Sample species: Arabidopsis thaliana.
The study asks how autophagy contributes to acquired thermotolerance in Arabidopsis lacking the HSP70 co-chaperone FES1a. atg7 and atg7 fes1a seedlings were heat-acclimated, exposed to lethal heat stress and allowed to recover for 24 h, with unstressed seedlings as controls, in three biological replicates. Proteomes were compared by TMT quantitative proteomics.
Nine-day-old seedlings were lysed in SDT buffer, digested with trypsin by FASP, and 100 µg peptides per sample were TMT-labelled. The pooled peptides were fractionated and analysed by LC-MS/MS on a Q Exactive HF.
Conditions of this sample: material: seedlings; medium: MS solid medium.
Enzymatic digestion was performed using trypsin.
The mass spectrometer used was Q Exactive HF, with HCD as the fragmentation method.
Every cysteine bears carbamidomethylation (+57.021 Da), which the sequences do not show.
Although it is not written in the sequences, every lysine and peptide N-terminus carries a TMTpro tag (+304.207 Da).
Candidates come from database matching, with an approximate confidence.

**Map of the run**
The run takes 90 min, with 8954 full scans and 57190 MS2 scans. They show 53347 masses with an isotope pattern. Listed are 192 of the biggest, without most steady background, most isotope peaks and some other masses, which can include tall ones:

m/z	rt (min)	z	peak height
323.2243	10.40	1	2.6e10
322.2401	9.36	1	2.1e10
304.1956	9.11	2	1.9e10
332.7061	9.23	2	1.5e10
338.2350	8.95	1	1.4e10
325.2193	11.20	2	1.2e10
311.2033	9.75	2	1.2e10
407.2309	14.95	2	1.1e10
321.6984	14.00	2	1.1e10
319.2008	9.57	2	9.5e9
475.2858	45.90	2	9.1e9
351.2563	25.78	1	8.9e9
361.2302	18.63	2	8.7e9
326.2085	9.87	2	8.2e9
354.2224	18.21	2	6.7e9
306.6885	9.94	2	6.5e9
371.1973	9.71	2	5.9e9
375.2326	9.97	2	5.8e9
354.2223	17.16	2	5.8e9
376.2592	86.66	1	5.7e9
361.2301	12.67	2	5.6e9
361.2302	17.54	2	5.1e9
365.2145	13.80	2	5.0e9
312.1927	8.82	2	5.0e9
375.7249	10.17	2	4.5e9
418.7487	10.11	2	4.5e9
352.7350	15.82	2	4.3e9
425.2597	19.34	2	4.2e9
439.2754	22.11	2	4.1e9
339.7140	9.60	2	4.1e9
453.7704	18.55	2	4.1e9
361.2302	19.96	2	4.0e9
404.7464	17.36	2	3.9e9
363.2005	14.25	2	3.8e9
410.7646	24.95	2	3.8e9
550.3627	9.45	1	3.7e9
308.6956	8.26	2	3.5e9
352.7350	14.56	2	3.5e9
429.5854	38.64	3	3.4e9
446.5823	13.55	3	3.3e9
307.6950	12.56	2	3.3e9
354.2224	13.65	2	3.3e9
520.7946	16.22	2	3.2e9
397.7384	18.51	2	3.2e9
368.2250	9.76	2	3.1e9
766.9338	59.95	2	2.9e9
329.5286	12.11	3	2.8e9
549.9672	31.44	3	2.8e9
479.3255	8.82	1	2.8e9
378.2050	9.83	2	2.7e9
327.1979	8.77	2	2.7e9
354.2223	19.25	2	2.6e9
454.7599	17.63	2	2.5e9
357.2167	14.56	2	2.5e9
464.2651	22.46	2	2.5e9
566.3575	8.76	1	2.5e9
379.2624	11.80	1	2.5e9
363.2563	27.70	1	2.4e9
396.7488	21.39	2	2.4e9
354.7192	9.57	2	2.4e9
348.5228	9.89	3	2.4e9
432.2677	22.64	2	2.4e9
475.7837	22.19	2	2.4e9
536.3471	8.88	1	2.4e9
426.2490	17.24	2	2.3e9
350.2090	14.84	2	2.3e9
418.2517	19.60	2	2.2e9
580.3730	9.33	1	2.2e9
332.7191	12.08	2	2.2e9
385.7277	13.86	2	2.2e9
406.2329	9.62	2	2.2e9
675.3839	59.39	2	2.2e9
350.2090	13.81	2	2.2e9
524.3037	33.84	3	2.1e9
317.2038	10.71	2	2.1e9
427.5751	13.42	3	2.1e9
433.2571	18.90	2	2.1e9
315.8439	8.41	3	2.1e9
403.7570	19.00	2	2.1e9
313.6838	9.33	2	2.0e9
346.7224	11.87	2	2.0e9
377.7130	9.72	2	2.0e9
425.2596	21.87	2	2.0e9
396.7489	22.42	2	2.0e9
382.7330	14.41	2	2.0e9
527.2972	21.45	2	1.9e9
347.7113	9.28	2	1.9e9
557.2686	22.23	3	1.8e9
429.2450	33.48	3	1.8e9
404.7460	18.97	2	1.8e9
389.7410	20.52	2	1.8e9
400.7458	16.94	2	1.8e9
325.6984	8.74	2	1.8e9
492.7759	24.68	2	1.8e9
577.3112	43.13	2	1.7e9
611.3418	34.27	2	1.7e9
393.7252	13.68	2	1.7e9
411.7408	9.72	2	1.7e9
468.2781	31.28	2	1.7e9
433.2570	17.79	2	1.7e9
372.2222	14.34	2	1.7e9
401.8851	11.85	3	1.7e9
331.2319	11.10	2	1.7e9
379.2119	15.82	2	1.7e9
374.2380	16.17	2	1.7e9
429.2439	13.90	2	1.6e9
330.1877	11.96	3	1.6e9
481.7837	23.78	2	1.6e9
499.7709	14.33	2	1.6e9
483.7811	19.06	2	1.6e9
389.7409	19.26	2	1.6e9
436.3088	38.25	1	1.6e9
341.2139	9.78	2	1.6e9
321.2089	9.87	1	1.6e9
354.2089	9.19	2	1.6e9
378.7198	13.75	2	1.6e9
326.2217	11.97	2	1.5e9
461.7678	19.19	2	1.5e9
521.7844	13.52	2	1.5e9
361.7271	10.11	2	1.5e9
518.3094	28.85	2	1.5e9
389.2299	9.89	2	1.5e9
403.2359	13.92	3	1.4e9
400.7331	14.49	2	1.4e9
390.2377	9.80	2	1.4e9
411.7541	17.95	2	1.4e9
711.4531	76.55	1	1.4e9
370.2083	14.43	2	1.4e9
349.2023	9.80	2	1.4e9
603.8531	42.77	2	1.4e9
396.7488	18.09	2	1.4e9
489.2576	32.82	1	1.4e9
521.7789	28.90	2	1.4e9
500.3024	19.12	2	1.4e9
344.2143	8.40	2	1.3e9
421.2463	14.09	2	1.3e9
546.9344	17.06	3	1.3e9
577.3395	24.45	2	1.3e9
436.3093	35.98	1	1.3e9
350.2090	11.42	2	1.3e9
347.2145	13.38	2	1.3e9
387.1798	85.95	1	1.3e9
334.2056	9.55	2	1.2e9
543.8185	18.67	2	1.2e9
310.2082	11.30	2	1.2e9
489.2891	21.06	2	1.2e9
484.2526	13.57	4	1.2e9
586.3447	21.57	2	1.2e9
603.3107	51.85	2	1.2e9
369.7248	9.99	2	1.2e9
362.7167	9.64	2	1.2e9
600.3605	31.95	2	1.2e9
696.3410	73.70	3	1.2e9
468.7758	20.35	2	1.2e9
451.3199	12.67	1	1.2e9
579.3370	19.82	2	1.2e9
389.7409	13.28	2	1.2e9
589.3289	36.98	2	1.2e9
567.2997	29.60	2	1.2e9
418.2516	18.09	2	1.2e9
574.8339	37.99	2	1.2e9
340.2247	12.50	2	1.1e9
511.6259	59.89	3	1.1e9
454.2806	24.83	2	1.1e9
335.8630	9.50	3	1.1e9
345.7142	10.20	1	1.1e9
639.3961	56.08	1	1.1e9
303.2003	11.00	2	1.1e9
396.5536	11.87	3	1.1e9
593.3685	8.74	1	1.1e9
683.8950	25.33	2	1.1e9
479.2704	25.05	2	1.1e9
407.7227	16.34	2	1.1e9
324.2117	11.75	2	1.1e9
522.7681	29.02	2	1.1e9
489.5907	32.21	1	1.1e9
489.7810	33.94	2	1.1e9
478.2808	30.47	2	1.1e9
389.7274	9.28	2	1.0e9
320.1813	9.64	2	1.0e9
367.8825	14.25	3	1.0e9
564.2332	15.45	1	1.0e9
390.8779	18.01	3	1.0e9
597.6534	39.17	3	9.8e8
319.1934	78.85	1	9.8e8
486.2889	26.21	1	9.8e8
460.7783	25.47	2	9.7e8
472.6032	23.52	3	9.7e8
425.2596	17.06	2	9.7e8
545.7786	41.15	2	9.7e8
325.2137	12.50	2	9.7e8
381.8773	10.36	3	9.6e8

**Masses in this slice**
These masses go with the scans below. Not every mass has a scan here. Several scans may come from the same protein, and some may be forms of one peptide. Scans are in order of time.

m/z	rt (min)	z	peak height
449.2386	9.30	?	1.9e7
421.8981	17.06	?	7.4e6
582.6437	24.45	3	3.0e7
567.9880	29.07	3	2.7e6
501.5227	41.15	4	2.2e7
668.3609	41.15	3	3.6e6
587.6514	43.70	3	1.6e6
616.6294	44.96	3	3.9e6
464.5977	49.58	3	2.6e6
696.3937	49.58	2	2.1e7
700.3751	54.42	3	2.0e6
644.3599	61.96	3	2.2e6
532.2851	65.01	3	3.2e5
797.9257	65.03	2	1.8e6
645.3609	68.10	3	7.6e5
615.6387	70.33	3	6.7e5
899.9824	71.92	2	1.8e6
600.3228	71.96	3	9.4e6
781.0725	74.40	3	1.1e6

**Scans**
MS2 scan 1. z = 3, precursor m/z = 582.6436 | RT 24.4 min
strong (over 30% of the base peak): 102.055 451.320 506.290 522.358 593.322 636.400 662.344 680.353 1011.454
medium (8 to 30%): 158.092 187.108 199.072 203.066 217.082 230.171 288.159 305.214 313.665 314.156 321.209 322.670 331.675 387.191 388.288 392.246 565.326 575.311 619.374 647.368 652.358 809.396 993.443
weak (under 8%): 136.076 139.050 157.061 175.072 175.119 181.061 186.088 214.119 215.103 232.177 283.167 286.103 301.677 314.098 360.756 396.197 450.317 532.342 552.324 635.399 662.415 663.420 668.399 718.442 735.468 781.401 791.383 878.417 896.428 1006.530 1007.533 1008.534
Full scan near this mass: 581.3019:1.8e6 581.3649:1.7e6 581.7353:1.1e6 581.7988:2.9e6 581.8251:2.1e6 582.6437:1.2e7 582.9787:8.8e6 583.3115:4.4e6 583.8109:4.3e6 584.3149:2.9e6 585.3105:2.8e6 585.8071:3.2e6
What each peak is: {"102.055": "imm. E", "157.061": "int SS-H2O", "158.092": "int NA-CO", "175.072": "int SS", "186.088": "int NA", "187.108": "int DV-CO", "199.072": "int SE-H2O", "203.066": "int SD", "214.119": "int VN", "215.103": "int DV", "217.082": "int SE", "305.214": "cleaved tag", "392.246": "b1", "451.320": "y1", "506.290": "b2", "522.358": "y2", "565.326": "a3", "575.311": "b3-H2O", "593.322": "b3", "619.374": "y3-NH3", "636.400": "y3", "652.358": "a4", "662.344": "b4-H2O", "680.353": "b4", "718.442": "y4-NH3", "735.468": "y4", "781.401": "a5", "791.383": "b5-H2O", "809.396": "b5", "878.417": "b6-H2O", "896.428": "b6", "993.443": "b7-H2O", "1011.454": "b7"}
First choice: SNSSESDVNAK (high)

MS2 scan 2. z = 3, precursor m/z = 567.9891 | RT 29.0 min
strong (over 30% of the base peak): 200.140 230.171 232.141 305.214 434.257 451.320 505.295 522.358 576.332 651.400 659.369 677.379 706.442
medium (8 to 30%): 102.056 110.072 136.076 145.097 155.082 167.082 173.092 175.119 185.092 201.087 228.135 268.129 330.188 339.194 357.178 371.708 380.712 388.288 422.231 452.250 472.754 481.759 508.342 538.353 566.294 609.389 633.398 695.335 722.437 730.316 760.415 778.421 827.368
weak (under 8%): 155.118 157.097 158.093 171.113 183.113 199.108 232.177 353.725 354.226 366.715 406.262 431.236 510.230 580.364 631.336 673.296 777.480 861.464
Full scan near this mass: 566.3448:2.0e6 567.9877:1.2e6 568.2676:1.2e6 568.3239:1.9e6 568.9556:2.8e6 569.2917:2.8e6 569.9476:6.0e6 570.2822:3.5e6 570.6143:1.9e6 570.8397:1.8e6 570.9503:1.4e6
What each peak is: {"102.056": "imm. E", "305.214": "cleaved tag", "406.262": "a1", "434.257": "b1", "451.320": "y1", "505.295": "b2", "522.358": "y2", "576.332": "b3", "651.400": "y3", "659.369": "b4-H2O", "677.379": "b4", "722.437": "y4", "760.415": "b5-H2O", "778.421": "b5", "861.464": "b6-H2O"}
First choice: EAATTTTAEAK (high)

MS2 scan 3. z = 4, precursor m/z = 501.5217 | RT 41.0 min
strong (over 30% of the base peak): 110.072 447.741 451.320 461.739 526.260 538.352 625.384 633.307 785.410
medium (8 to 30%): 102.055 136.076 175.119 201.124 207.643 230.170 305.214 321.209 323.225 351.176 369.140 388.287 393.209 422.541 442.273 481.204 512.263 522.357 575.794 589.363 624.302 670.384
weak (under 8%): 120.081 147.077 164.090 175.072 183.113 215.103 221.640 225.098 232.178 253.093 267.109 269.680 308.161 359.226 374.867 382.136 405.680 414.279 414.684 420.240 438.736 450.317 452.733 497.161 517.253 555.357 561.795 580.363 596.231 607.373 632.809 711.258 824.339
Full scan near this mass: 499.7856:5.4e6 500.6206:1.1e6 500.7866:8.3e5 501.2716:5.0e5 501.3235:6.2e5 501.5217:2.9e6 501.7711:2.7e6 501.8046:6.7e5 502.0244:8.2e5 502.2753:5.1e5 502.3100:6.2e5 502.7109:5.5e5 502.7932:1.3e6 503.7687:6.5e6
What each peak is: {"102.055": "imm. E", "110.072": "imm. H", "147.077": "int SS-CO", "175.072": "int SS", "183.113": "int IS-H2O", "201.124": "int IS", "215.103": "int VD", "221.640": "b1++", "225.098": "int DH-CO", "253.093": "int DH", "267.109": "int HE", "269.680": "y2++", "305.214": "cleaved tag", "308.161": "b5+++", "351.176": "b6+++", "382.136": "int DHE", "393.209": "b4++", "414.279": "a1", "422.541": "b8+++", "442.273": "b1", "451.320": "y1", "452.733": "b5-H2O++", "461.739": "b5++", "481.204": "int LDDH", "497.161": "int DDHE", "517.253": "b6-H2O++", "526.260": "b6++", "538.352": "y2", "555.357": "b2", "575.794": "b7++", "607.373": "y3-H2O", "624.302": "b8-H2O++", "625.384": "y3", "633.307": "b8++", "670.384": "b3", "785.410": "b4"}
First choice: HLDDHEVDISSK (high)

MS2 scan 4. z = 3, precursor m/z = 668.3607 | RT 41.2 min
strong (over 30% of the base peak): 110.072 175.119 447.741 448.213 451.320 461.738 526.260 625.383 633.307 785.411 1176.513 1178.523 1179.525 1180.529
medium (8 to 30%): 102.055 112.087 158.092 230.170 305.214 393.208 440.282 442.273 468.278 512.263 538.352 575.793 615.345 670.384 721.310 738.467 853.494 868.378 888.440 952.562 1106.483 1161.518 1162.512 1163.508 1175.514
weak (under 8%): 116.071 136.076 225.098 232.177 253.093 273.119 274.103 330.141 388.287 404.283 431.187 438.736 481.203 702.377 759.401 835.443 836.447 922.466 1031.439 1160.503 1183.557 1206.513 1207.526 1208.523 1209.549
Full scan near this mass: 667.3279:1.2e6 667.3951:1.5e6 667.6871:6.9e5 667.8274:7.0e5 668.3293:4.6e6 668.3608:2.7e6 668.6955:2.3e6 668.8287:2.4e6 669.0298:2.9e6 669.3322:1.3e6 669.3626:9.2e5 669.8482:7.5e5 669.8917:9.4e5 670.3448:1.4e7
The same neutral mass as scan 3, in a different charge state and at about the same time. Shared peaks include that scan's b4++, b5++, b6++, b7++, b8++, y1, y2 and y3.
What each peak is: {"102.055": "imm. E", "110.072": "imm. H", "305.214": "cleaved tag", "393.208": "b4++", "442.273": "b1", "451.320": "y1", "461.738": "b5++", "481.203": "int LDDH", "526.260": "b6++", "538.352": "y2", "575.793": "b7++", "625.383": "y3", "633.307": "b8++", "670.384": "b3", "738.467": "y4", "785.411": "b4", "853.494": "y5", "922.466": "b5", "952.562": "y6"}
First choice: HLDDHEVDISSK (high)
Apparently also in the isolation window: YFSGETGDR, charge 2, m/z 668.33; its peaks: y1 175.119, y4 448.213, b2 615.345, b3 702.377, y7 721.310, b4 759.401, y8 868.378, b5 888.440

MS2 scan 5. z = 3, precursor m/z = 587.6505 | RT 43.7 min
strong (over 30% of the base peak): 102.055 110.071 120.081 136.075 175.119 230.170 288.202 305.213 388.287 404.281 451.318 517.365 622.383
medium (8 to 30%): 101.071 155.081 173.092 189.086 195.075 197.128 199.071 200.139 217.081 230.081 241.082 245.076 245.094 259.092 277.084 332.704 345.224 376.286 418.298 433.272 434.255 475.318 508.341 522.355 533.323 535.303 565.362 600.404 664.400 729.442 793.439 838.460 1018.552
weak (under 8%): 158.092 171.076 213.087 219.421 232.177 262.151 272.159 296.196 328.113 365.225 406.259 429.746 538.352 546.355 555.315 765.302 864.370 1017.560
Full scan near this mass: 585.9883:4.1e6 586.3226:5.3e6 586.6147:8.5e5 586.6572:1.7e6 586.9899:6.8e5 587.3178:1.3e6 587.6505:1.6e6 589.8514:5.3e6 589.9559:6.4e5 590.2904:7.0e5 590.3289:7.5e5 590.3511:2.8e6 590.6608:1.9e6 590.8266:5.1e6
What each peak is: {"102.055": "imm. E", "305.213": "cleaved tag", "376.286": "a1", "404.281": "b1", "451.318": "y1", "517.365": "b2", "565.362": "y2", "600.404": "b3-CH4SO", "622.383": "y3", "664.400": "b3", "729.442": "b4-CH4SO", "793.439": "b4", "838.460": "y5"}
First choice: VLM(ox)EESEGNK isolated at M+1 (high)

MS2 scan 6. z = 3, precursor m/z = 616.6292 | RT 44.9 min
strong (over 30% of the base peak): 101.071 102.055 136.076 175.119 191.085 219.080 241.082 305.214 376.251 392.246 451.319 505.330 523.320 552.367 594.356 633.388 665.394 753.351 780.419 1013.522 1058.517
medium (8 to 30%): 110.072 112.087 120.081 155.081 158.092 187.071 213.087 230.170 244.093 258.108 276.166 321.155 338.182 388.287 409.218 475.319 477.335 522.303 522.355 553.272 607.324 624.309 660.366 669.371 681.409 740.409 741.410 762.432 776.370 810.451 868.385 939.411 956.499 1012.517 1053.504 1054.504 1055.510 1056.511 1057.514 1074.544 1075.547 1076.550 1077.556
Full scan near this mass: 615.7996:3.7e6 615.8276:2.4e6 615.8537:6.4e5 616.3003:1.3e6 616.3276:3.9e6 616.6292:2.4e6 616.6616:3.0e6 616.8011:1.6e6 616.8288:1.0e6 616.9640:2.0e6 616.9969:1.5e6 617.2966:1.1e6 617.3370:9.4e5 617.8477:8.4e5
What each peak is: {"101.071": "imm. Q", "102.055": "imm. E", "112.087": "imm. R-NH3", "136.076": "imm. Y", "158.092": "y1-NH3", "175.119": "y1", "305.214": "cleaved tag", "321.155": "y2-NH3", "338.182": "y2", "392.246": "b1", "477.335": "a2", "505.330": "b2", "553.272": "y4", "624.309": "y5", "633.388": "b3", "753.351": "y6", "762.432": "b4", "868.385": "y7", "939.411": "y8"}
First choice: SIQEM(ox)ADEASQYR (high)
Apparently also in the isolation window: AFAADQEEETK, charge 3, m/z 616.33; its peaks: y1 451.319, b2 523.320, y2 552.367, b3 594.356, b4 665.394, y3 681.409, b5 780.419, y4 810.451

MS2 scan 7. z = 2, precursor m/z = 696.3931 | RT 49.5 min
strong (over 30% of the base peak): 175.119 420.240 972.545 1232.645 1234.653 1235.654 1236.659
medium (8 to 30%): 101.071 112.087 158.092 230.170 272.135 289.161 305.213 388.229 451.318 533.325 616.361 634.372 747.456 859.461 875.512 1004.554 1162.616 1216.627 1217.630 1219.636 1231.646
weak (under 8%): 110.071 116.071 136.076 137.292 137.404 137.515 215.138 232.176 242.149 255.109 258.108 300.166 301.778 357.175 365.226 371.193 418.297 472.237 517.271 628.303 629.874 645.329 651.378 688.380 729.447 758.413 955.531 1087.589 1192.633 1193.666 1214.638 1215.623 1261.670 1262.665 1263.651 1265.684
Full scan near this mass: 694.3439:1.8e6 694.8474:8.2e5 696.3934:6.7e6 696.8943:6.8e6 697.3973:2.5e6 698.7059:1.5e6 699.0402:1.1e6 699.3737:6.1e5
What each peak is: {"101.071": "imm. Q", "112.087": "imm. R-NH3", "158.092": "y1-NH3", "175.119": "y1", "272.135": "y2-NH3", "289.161": "y2", "305.213": "cleaved tag", "357.175": "int QEV", "371.193": "y6-NH3++", "388.229": "y3", "420.240": "b1", "472.237": "int TLQE", "517.271": "y4", "533.325": "b2", "616.361": "b3-H2O", "628.303": "y5-NH3", "634.372": "b3", "645.329": "y5", "729.447": "b4-H2O", "747.456": "b4", "758.413": "y6", "859.461": "y7", "875.512": "b5", "972.545": "y8", "1004.554": "b6"}
First choice: DITLQEVNR (high)

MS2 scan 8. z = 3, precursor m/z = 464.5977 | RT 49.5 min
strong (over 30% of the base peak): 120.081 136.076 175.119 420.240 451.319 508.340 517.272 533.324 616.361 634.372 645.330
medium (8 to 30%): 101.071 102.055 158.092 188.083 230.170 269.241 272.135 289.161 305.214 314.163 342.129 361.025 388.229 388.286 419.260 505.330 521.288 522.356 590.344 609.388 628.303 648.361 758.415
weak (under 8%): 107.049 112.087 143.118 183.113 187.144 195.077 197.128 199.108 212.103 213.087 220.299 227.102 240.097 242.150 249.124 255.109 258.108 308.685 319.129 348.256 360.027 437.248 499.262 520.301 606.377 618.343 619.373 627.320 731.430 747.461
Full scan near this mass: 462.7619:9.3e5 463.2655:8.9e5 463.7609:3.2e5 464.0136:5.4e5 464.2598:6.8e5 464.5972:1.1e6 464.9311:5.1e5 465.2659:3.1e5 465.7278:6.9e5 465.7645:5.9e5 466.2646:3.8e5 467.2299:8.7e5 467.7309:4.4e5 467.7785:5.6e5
The same neutral mass as scan 7, at another charge and at about the same time. Shared peaks include scan 7's b3, b4, y1, y2, y3, y4, y5 and y6.
What each peak is: {"101.071": "imm. Q", "102.055": "imm. E", "112.087": "imm. R-NH3", "158.092": "y1-NH3", "175.119": "y1", "240.097": "int QE-H2O", "242.150": "int LQ", "258.108": "int QE", "272.135": "y2-NH3", "289.161": "y2", "305.214": "cleaved tag", "314.163": "y5-H2O++", "388.229": "y3", "420.240": "b1", "499.262": "y4-H2O", "505.330": "a2", "517.272": "y4", "533.324": "b2", "606.377": "a3", "616.361": "b3-H2O", "627.320": "y5-H2O", "628.303": "y5-NH3", "634.372": "b3", "645.330": "y5", "747.461": "b4", "758.415": "y6"}
First choice: DITLQEVNR (high)

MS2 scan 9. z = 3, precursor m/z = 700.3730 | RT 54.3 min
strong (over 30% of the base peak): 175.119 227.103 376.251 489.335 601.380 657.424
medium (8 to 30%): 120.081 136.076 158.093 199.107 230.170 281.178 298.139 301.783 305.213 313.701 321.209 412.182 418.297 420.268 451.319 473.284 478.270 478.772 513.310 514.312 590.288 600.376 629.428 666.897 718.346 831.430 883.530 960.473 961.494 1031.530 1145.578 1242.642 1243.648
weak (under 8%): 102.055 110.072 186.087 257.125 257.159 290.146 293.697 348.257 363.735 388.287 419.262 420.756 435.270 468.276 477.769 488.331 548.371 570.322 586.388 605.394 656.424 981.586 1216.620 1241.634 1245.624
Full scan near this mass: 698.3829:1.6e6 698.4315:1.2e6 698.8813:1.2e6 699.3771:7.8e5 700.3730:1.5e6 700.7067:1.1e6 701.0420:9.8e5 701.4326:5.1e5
What each peak is: {"102.055": "imm. E", "158.093": "y1-NH3", "175.119": "y1", "186.087": "int AN", "199.107": "int PE-CO", "227.103": "int PE", "257.125": "int ANA", "290.146": "y2", "298.139": "int APE", "305.213": "cleaved tag", "348.257": "a1", "376.251": "b1", "412.182": "int PEAN", "489.335": "b2", "586.388": "b3", "590.288": "y5", "629.428": "a4", "657.424": "b4", "718.346": "y6", "831.430": "y7", "960.473": "y8"}
First choice: ALPAPEANAELQSNVDR (high)

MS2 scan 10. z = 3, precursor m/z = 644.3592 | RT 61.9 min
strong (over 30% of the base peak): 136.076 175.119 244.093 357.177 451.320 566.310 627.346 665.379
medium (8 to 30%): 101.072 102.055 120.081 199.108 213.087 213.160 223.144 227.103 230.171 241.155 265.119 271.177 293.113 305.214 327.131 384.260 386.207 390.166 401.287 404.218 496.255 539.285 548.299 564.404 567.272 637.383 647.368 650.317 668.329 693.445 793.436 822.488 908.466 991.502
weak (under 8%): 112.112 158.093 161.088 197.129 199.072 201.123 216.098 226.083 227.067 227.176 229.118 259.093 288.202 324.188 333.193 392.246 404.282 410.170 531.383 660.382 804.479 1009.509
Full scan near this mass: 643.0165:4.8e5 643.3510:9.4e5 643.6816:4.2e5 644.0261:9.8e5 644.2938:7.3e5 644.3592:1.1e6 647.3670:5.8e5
What each peak is: {"101.072": "imm. Q", "102.055": "imm. E", "305.214": "cleaved tag", "392.246": "b1", "451.320": "y1", "548.299": "b3-H2O", "564.404": "y2", "566.310": "b3", "637.383": "a4", "647.368": "b4-H2O", "665.379": "b4", "693.445": "y3", "793.436": "b5", "804.479": "y4-H2O", "822.488": "y4", "908.466": "b6", "991.502": "b7-H2O", "1009.509": "b7"}
First choice: SSSVQDTVEEIK isolated at M+1 (high)

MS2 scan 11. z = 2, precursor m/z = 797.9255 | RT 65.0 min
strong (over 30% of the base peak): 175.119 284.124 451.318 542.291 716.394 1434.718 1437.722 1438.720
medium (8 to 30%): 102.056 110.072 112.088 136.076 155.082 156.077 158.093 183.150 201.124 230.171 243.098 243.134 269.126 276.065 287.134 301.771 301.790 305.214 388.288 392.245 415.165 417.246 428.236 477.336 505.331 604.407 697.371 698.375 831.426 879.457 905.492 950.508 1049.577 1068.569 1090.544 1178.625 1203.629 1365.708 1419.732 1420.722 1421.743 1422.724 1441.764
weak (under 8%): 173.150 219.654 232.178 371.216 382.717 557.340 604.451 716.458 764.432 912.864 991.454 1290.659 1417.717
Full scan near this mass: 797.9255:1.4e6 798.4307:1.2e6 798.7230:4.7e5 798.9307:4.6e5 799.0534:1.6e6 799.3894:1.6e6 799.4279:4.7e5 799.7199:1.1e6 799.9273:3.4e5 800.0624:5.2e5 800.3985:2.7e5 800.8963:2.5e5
What each peak is: {"102.056": "imm. E", "112.088": "imm. R-NH3", "158.093": "y1-NH3", "175.119": "y1", "287.134": "y2-NH3", "305.214": "cleaved tag", "392.245": "b1", "417.246": "y3", "477.336": "a2", "505.331": "b2", "604.407": "b3", "698.375": "y6-H2O", "716.394": "y6", "764.432": "b4", "831.426": "y7", "879.457": "b5", "950.508": "b6", "991.454": "y8", "1049.577": "b7", "1178.625": "b8", "1420.722": "b10"}
First choice: SIVCDAVEIER (high)

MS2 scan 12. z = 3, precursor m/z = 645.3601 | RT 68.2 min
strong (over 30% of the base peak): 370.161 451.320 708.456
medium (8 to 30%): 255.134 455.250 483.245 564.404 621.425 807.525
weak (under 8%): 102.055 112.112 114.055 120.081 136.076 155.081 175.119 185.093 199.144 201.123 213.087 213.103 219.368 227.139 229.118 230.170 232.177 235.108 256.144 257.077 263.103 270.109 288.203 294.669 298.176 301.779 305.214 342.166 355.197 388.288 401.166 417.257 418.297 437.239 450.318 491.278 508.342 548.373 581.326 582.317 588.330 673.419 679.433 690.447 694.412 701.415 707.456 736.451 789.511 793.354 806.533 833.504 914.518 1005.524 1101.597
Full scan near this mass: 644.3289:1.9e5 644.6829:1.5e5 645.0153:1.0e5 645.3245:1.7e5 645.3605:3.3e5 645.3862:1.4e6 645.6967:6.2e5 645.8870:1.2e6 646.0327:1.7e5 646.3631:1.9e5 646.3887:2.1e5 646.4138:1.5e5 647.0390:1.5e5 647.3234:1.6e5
What each peak is: {"102.055": "imm. E", "305.214": "cleaved tag", "417.257": "y5++", "451.320": "y1", "491.278": "b2", "564.404": "y2", "588.330": "b3", "673.419": "a4", "679.433": "y3", "701.415": "b4", "736.451": "y4", "833.504": "y5"}
First choice: GEPILDGDPGDLK (high)

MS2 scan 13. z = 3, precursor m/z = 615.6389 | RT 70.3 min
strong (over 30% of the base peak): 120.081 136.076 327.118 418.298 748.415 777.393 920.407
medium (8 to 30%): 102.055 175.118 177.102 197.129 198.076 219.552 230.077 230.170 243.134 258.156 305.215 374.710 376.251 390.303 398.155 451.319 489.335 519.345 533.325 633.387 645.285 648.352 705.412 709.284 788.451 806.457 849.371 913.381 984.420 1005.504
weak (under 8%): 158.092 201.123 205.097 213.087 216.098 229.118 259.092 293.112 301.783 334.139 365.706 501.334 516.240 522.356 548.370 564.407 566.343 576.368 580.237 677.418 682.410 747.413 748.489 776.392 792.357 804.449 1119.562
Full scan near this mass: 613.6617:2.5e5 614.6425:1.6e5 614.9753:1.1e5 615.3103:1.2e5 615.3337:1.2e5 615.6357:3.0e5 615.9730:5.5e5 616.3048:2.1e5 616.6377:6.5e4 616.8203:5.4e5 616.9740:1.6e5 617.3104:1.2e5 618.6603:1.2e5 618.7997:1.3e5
What each peak is: {"102.055": "imm. E", "120.081": "imm. F", "158.092": "y1-NH3", "175.118": "y1", "258.156": "y2-CH4SO", "305.215": "cleaved tag", "334.139": "int GFE", "390.303": "a1", "418.298": "b1", "501.334": "b2-H2O", "516.240": "y4-CH4SO", "519.345": "b2", "580.237": "y4", "633.387": "b3", "645.285": "y5-CH4SO", "709.284": "y5", "748.415": "b4", "849.371": "y7-CH4SO", "920.407": "y8-CH4SO"}
First choice: LTNDIAGFEEEM(ox)R (high)

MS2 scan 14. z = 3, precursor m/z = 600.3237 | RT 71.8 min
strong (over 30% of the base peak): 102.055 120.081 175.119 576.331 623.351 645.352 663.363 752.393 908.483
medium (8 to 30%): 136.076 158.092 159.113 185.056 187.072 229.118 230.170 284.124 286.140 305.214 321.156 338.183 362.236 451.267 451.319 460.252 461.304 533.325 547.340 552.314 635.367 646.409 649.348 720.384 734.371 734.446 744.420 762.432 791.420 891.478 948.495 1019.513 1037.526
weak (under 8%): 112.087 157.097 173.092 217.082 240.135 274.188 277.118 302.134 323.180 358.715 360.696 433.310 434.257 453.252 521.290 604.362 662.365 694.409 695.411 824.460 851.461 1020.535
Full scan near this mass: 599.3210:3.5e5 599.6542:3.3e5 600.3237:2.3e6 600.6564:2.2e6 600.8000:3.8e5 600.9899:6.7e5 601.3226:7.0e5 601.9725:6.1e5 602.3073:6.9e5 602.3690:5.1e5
What each peak is: {"102.055": "imm. E", "112.087": "imm. R-NH3", "136.076": "imm. Y", "157.097": "int GV", "158.092": "y1-NH3", "173.092": "int AT", "175.119": "y1", "187.072": "int EG", "229.118": "int VE", "284.124": "int VDS-H2O", "286.140": "int VEG", "302.134": "int VDS", "305.214": "cleaved tag", "321.156": "y2-NH3", "338.183": "y2", "362.236": "b1", "433.310": "a2", "451.267": "y3", "461.304": "b2", "552.314": "y4", "576.331": "b3", "623.351": "y5", "635.367": "a4", "645.352": "b4-H2O", "663.363": "b4", "744.420": "b5-H2O", "752.393": "y6", "762.432": "b5", "851.461": "y7", "891.478": "b6", "908.483": "y8", "948.495": "b7", "1019.513": "y9-H2O", "1037.526": "y9"}
First choice: GVDSVEGVEATLYR (high)

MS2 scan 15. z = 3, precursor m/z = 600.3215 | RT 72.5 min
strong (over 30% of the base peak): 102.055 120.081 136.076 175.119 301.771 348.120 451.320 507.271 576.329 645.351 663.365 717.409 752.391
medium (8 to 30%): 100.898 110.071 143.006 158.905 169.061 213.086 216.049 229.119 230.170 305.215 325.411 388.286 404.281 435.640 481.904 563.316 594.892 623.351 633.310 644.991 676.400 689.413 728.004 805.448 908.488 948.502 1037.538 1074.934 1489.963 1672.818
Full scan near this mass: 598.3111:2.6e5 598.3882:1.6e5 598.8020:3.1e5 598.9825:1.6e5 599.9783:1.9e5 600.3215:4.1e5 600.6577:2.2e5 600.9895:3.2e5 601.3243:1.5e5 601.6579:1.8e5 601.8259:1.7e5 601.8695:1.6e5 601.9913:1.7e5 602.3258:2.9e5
The same precursor as scan 14. Recurring here: that scan's b3, b4, b7, y1, y5, y6, y8 and y9.
What each peak is: {"102.055": "imm. E", "136.076": "imm. Y", "175.119": "y1", "305.215": "cleaved tag", "576.329": "b3", "623.351": "y5", "645.351": "b4-H2O", "663.365": "b4", "752.391": "y6", "908.488": "y8", "948.502": "b7", "1037.538": "y9"}
First choice: GVDSVEGVEATLYR (high)

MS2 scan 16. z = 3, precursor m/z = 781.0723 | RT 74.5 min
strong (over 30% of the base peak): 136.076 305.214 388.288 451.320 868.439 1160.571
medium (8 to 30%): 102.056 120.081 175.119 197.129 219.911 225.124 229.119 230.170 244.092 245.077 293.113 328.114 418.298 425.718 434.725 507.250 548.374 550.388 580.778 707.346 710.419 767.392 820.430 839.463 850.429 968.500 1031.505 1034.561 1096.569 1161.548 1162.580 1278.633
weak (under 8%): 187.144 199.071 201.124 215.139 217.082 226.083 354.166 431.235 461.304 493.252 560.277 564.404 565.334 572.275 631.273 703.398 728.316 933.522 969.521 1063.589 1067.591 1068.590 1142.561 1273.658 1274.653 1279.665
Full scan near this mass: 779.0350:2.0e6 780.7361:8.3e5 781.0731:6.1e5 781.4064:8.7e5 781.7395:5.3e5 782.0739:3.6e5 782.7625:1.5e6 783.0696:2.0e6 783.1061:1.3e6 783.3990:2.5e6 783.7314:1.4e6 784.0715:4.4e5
What each peak is: {"102.056": "imm. E", "136.076": "imm. Y", "305.214": "cleaved tag", "418.298": "b1", "451.320": "y1", "550.388": "y2", "565.334": "b2", "703.398": "b4-CH4SO", "710.419": "y3", "767.392": "b4", "839.463": "y4", "850.429": "b5-H2O", "868.439": "b5", "968.500": "y5", "1031.505": "b6"}
First choice: IM(ox)SDTYEIVEECVK isolated at M+1 (high)

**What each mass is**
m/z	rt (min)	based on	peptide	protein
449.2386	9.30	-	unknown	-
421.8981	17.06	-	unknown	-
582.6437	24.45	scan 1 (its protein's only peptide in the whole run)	SNSSESDVNAK	MIC10 (rests on one peptide)
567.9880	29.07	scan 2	EAATTTTAEAK	At1g54610
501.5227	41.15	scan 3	HLDDHEVDISSK	ERDJ3B
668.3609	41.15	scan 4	HLDDHEVDISSK	ERDJ3B
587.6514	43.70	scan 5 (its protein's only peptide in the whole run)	VLM(ox)EESEGNK isolated at M+1	UGT76C2 (rests on one peptide)
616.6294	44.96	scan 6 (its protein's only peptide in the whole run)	SIQEM(ox)ADEASQYR	FHIT (rests on one peptide)
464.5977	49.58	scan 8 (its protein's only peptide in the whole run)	DITLQEVNR	FTSZ1 (rests on one peptide)
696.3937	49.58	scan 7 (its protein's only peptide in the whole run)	DITLQEVNR	FTSZ1 (rests on one peptide)
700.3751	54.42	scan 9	ALPAPEANAELQSNVDR	At1g54610
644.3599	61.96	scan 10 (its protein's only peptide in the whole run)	SSSVQDTVEEIK isolated at M+1	TPS22 (rests on one peptide)
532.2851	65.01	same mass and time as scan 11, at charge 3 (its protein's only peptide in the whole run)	SIVCDAVEIER	TSO2 (rests on one peptide)
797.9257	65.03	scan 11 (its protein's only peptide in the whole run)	SIVCDAVEIER	TSO2 (rests on one peptide)
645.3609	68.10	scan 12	GEPILDGDPGDLK	ERDJ3B
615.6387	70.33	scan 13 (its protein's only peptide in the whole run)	LTNDIAGFEEEM(ox)R	TPS22 (rests on one peptide)
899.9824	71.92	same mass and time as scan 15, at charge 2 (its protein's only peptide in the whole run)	GVDSVEGVEATLYR	At4g36750 (rests on one peptide)
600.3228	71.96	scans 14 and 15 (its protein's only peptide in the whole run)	GVDSVEGVEATLYR	At4g36750 (rests on one peptide)
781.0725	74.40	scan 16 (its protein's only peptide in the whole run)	IM(ox)SDTYEIVEECVK isolated at M+1	T1N6.22 (rests on one peptide)

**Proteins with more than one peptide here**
- Scans 2 and 9: 2 peptides of Probable serine/threonine-protein kinase At1g54610 (At1g54610, Q9ZVM9). These scans cover residues 8-18 and 458-474 of its 572 residues.
- Scans 3, 4 and 12: 2 peptides of DnaJ protein ERDJ3B (ERDJ3B, Q9LZK5). These scans cover residues 232-244 and 283-294 of its 346 residues.
- Scans 10 and 13: 2 peptides of Terpenoid synthase 22 (TPS22, Q9LQ27). These scans cover residues 414-425 and 498-510 of its 603 residues.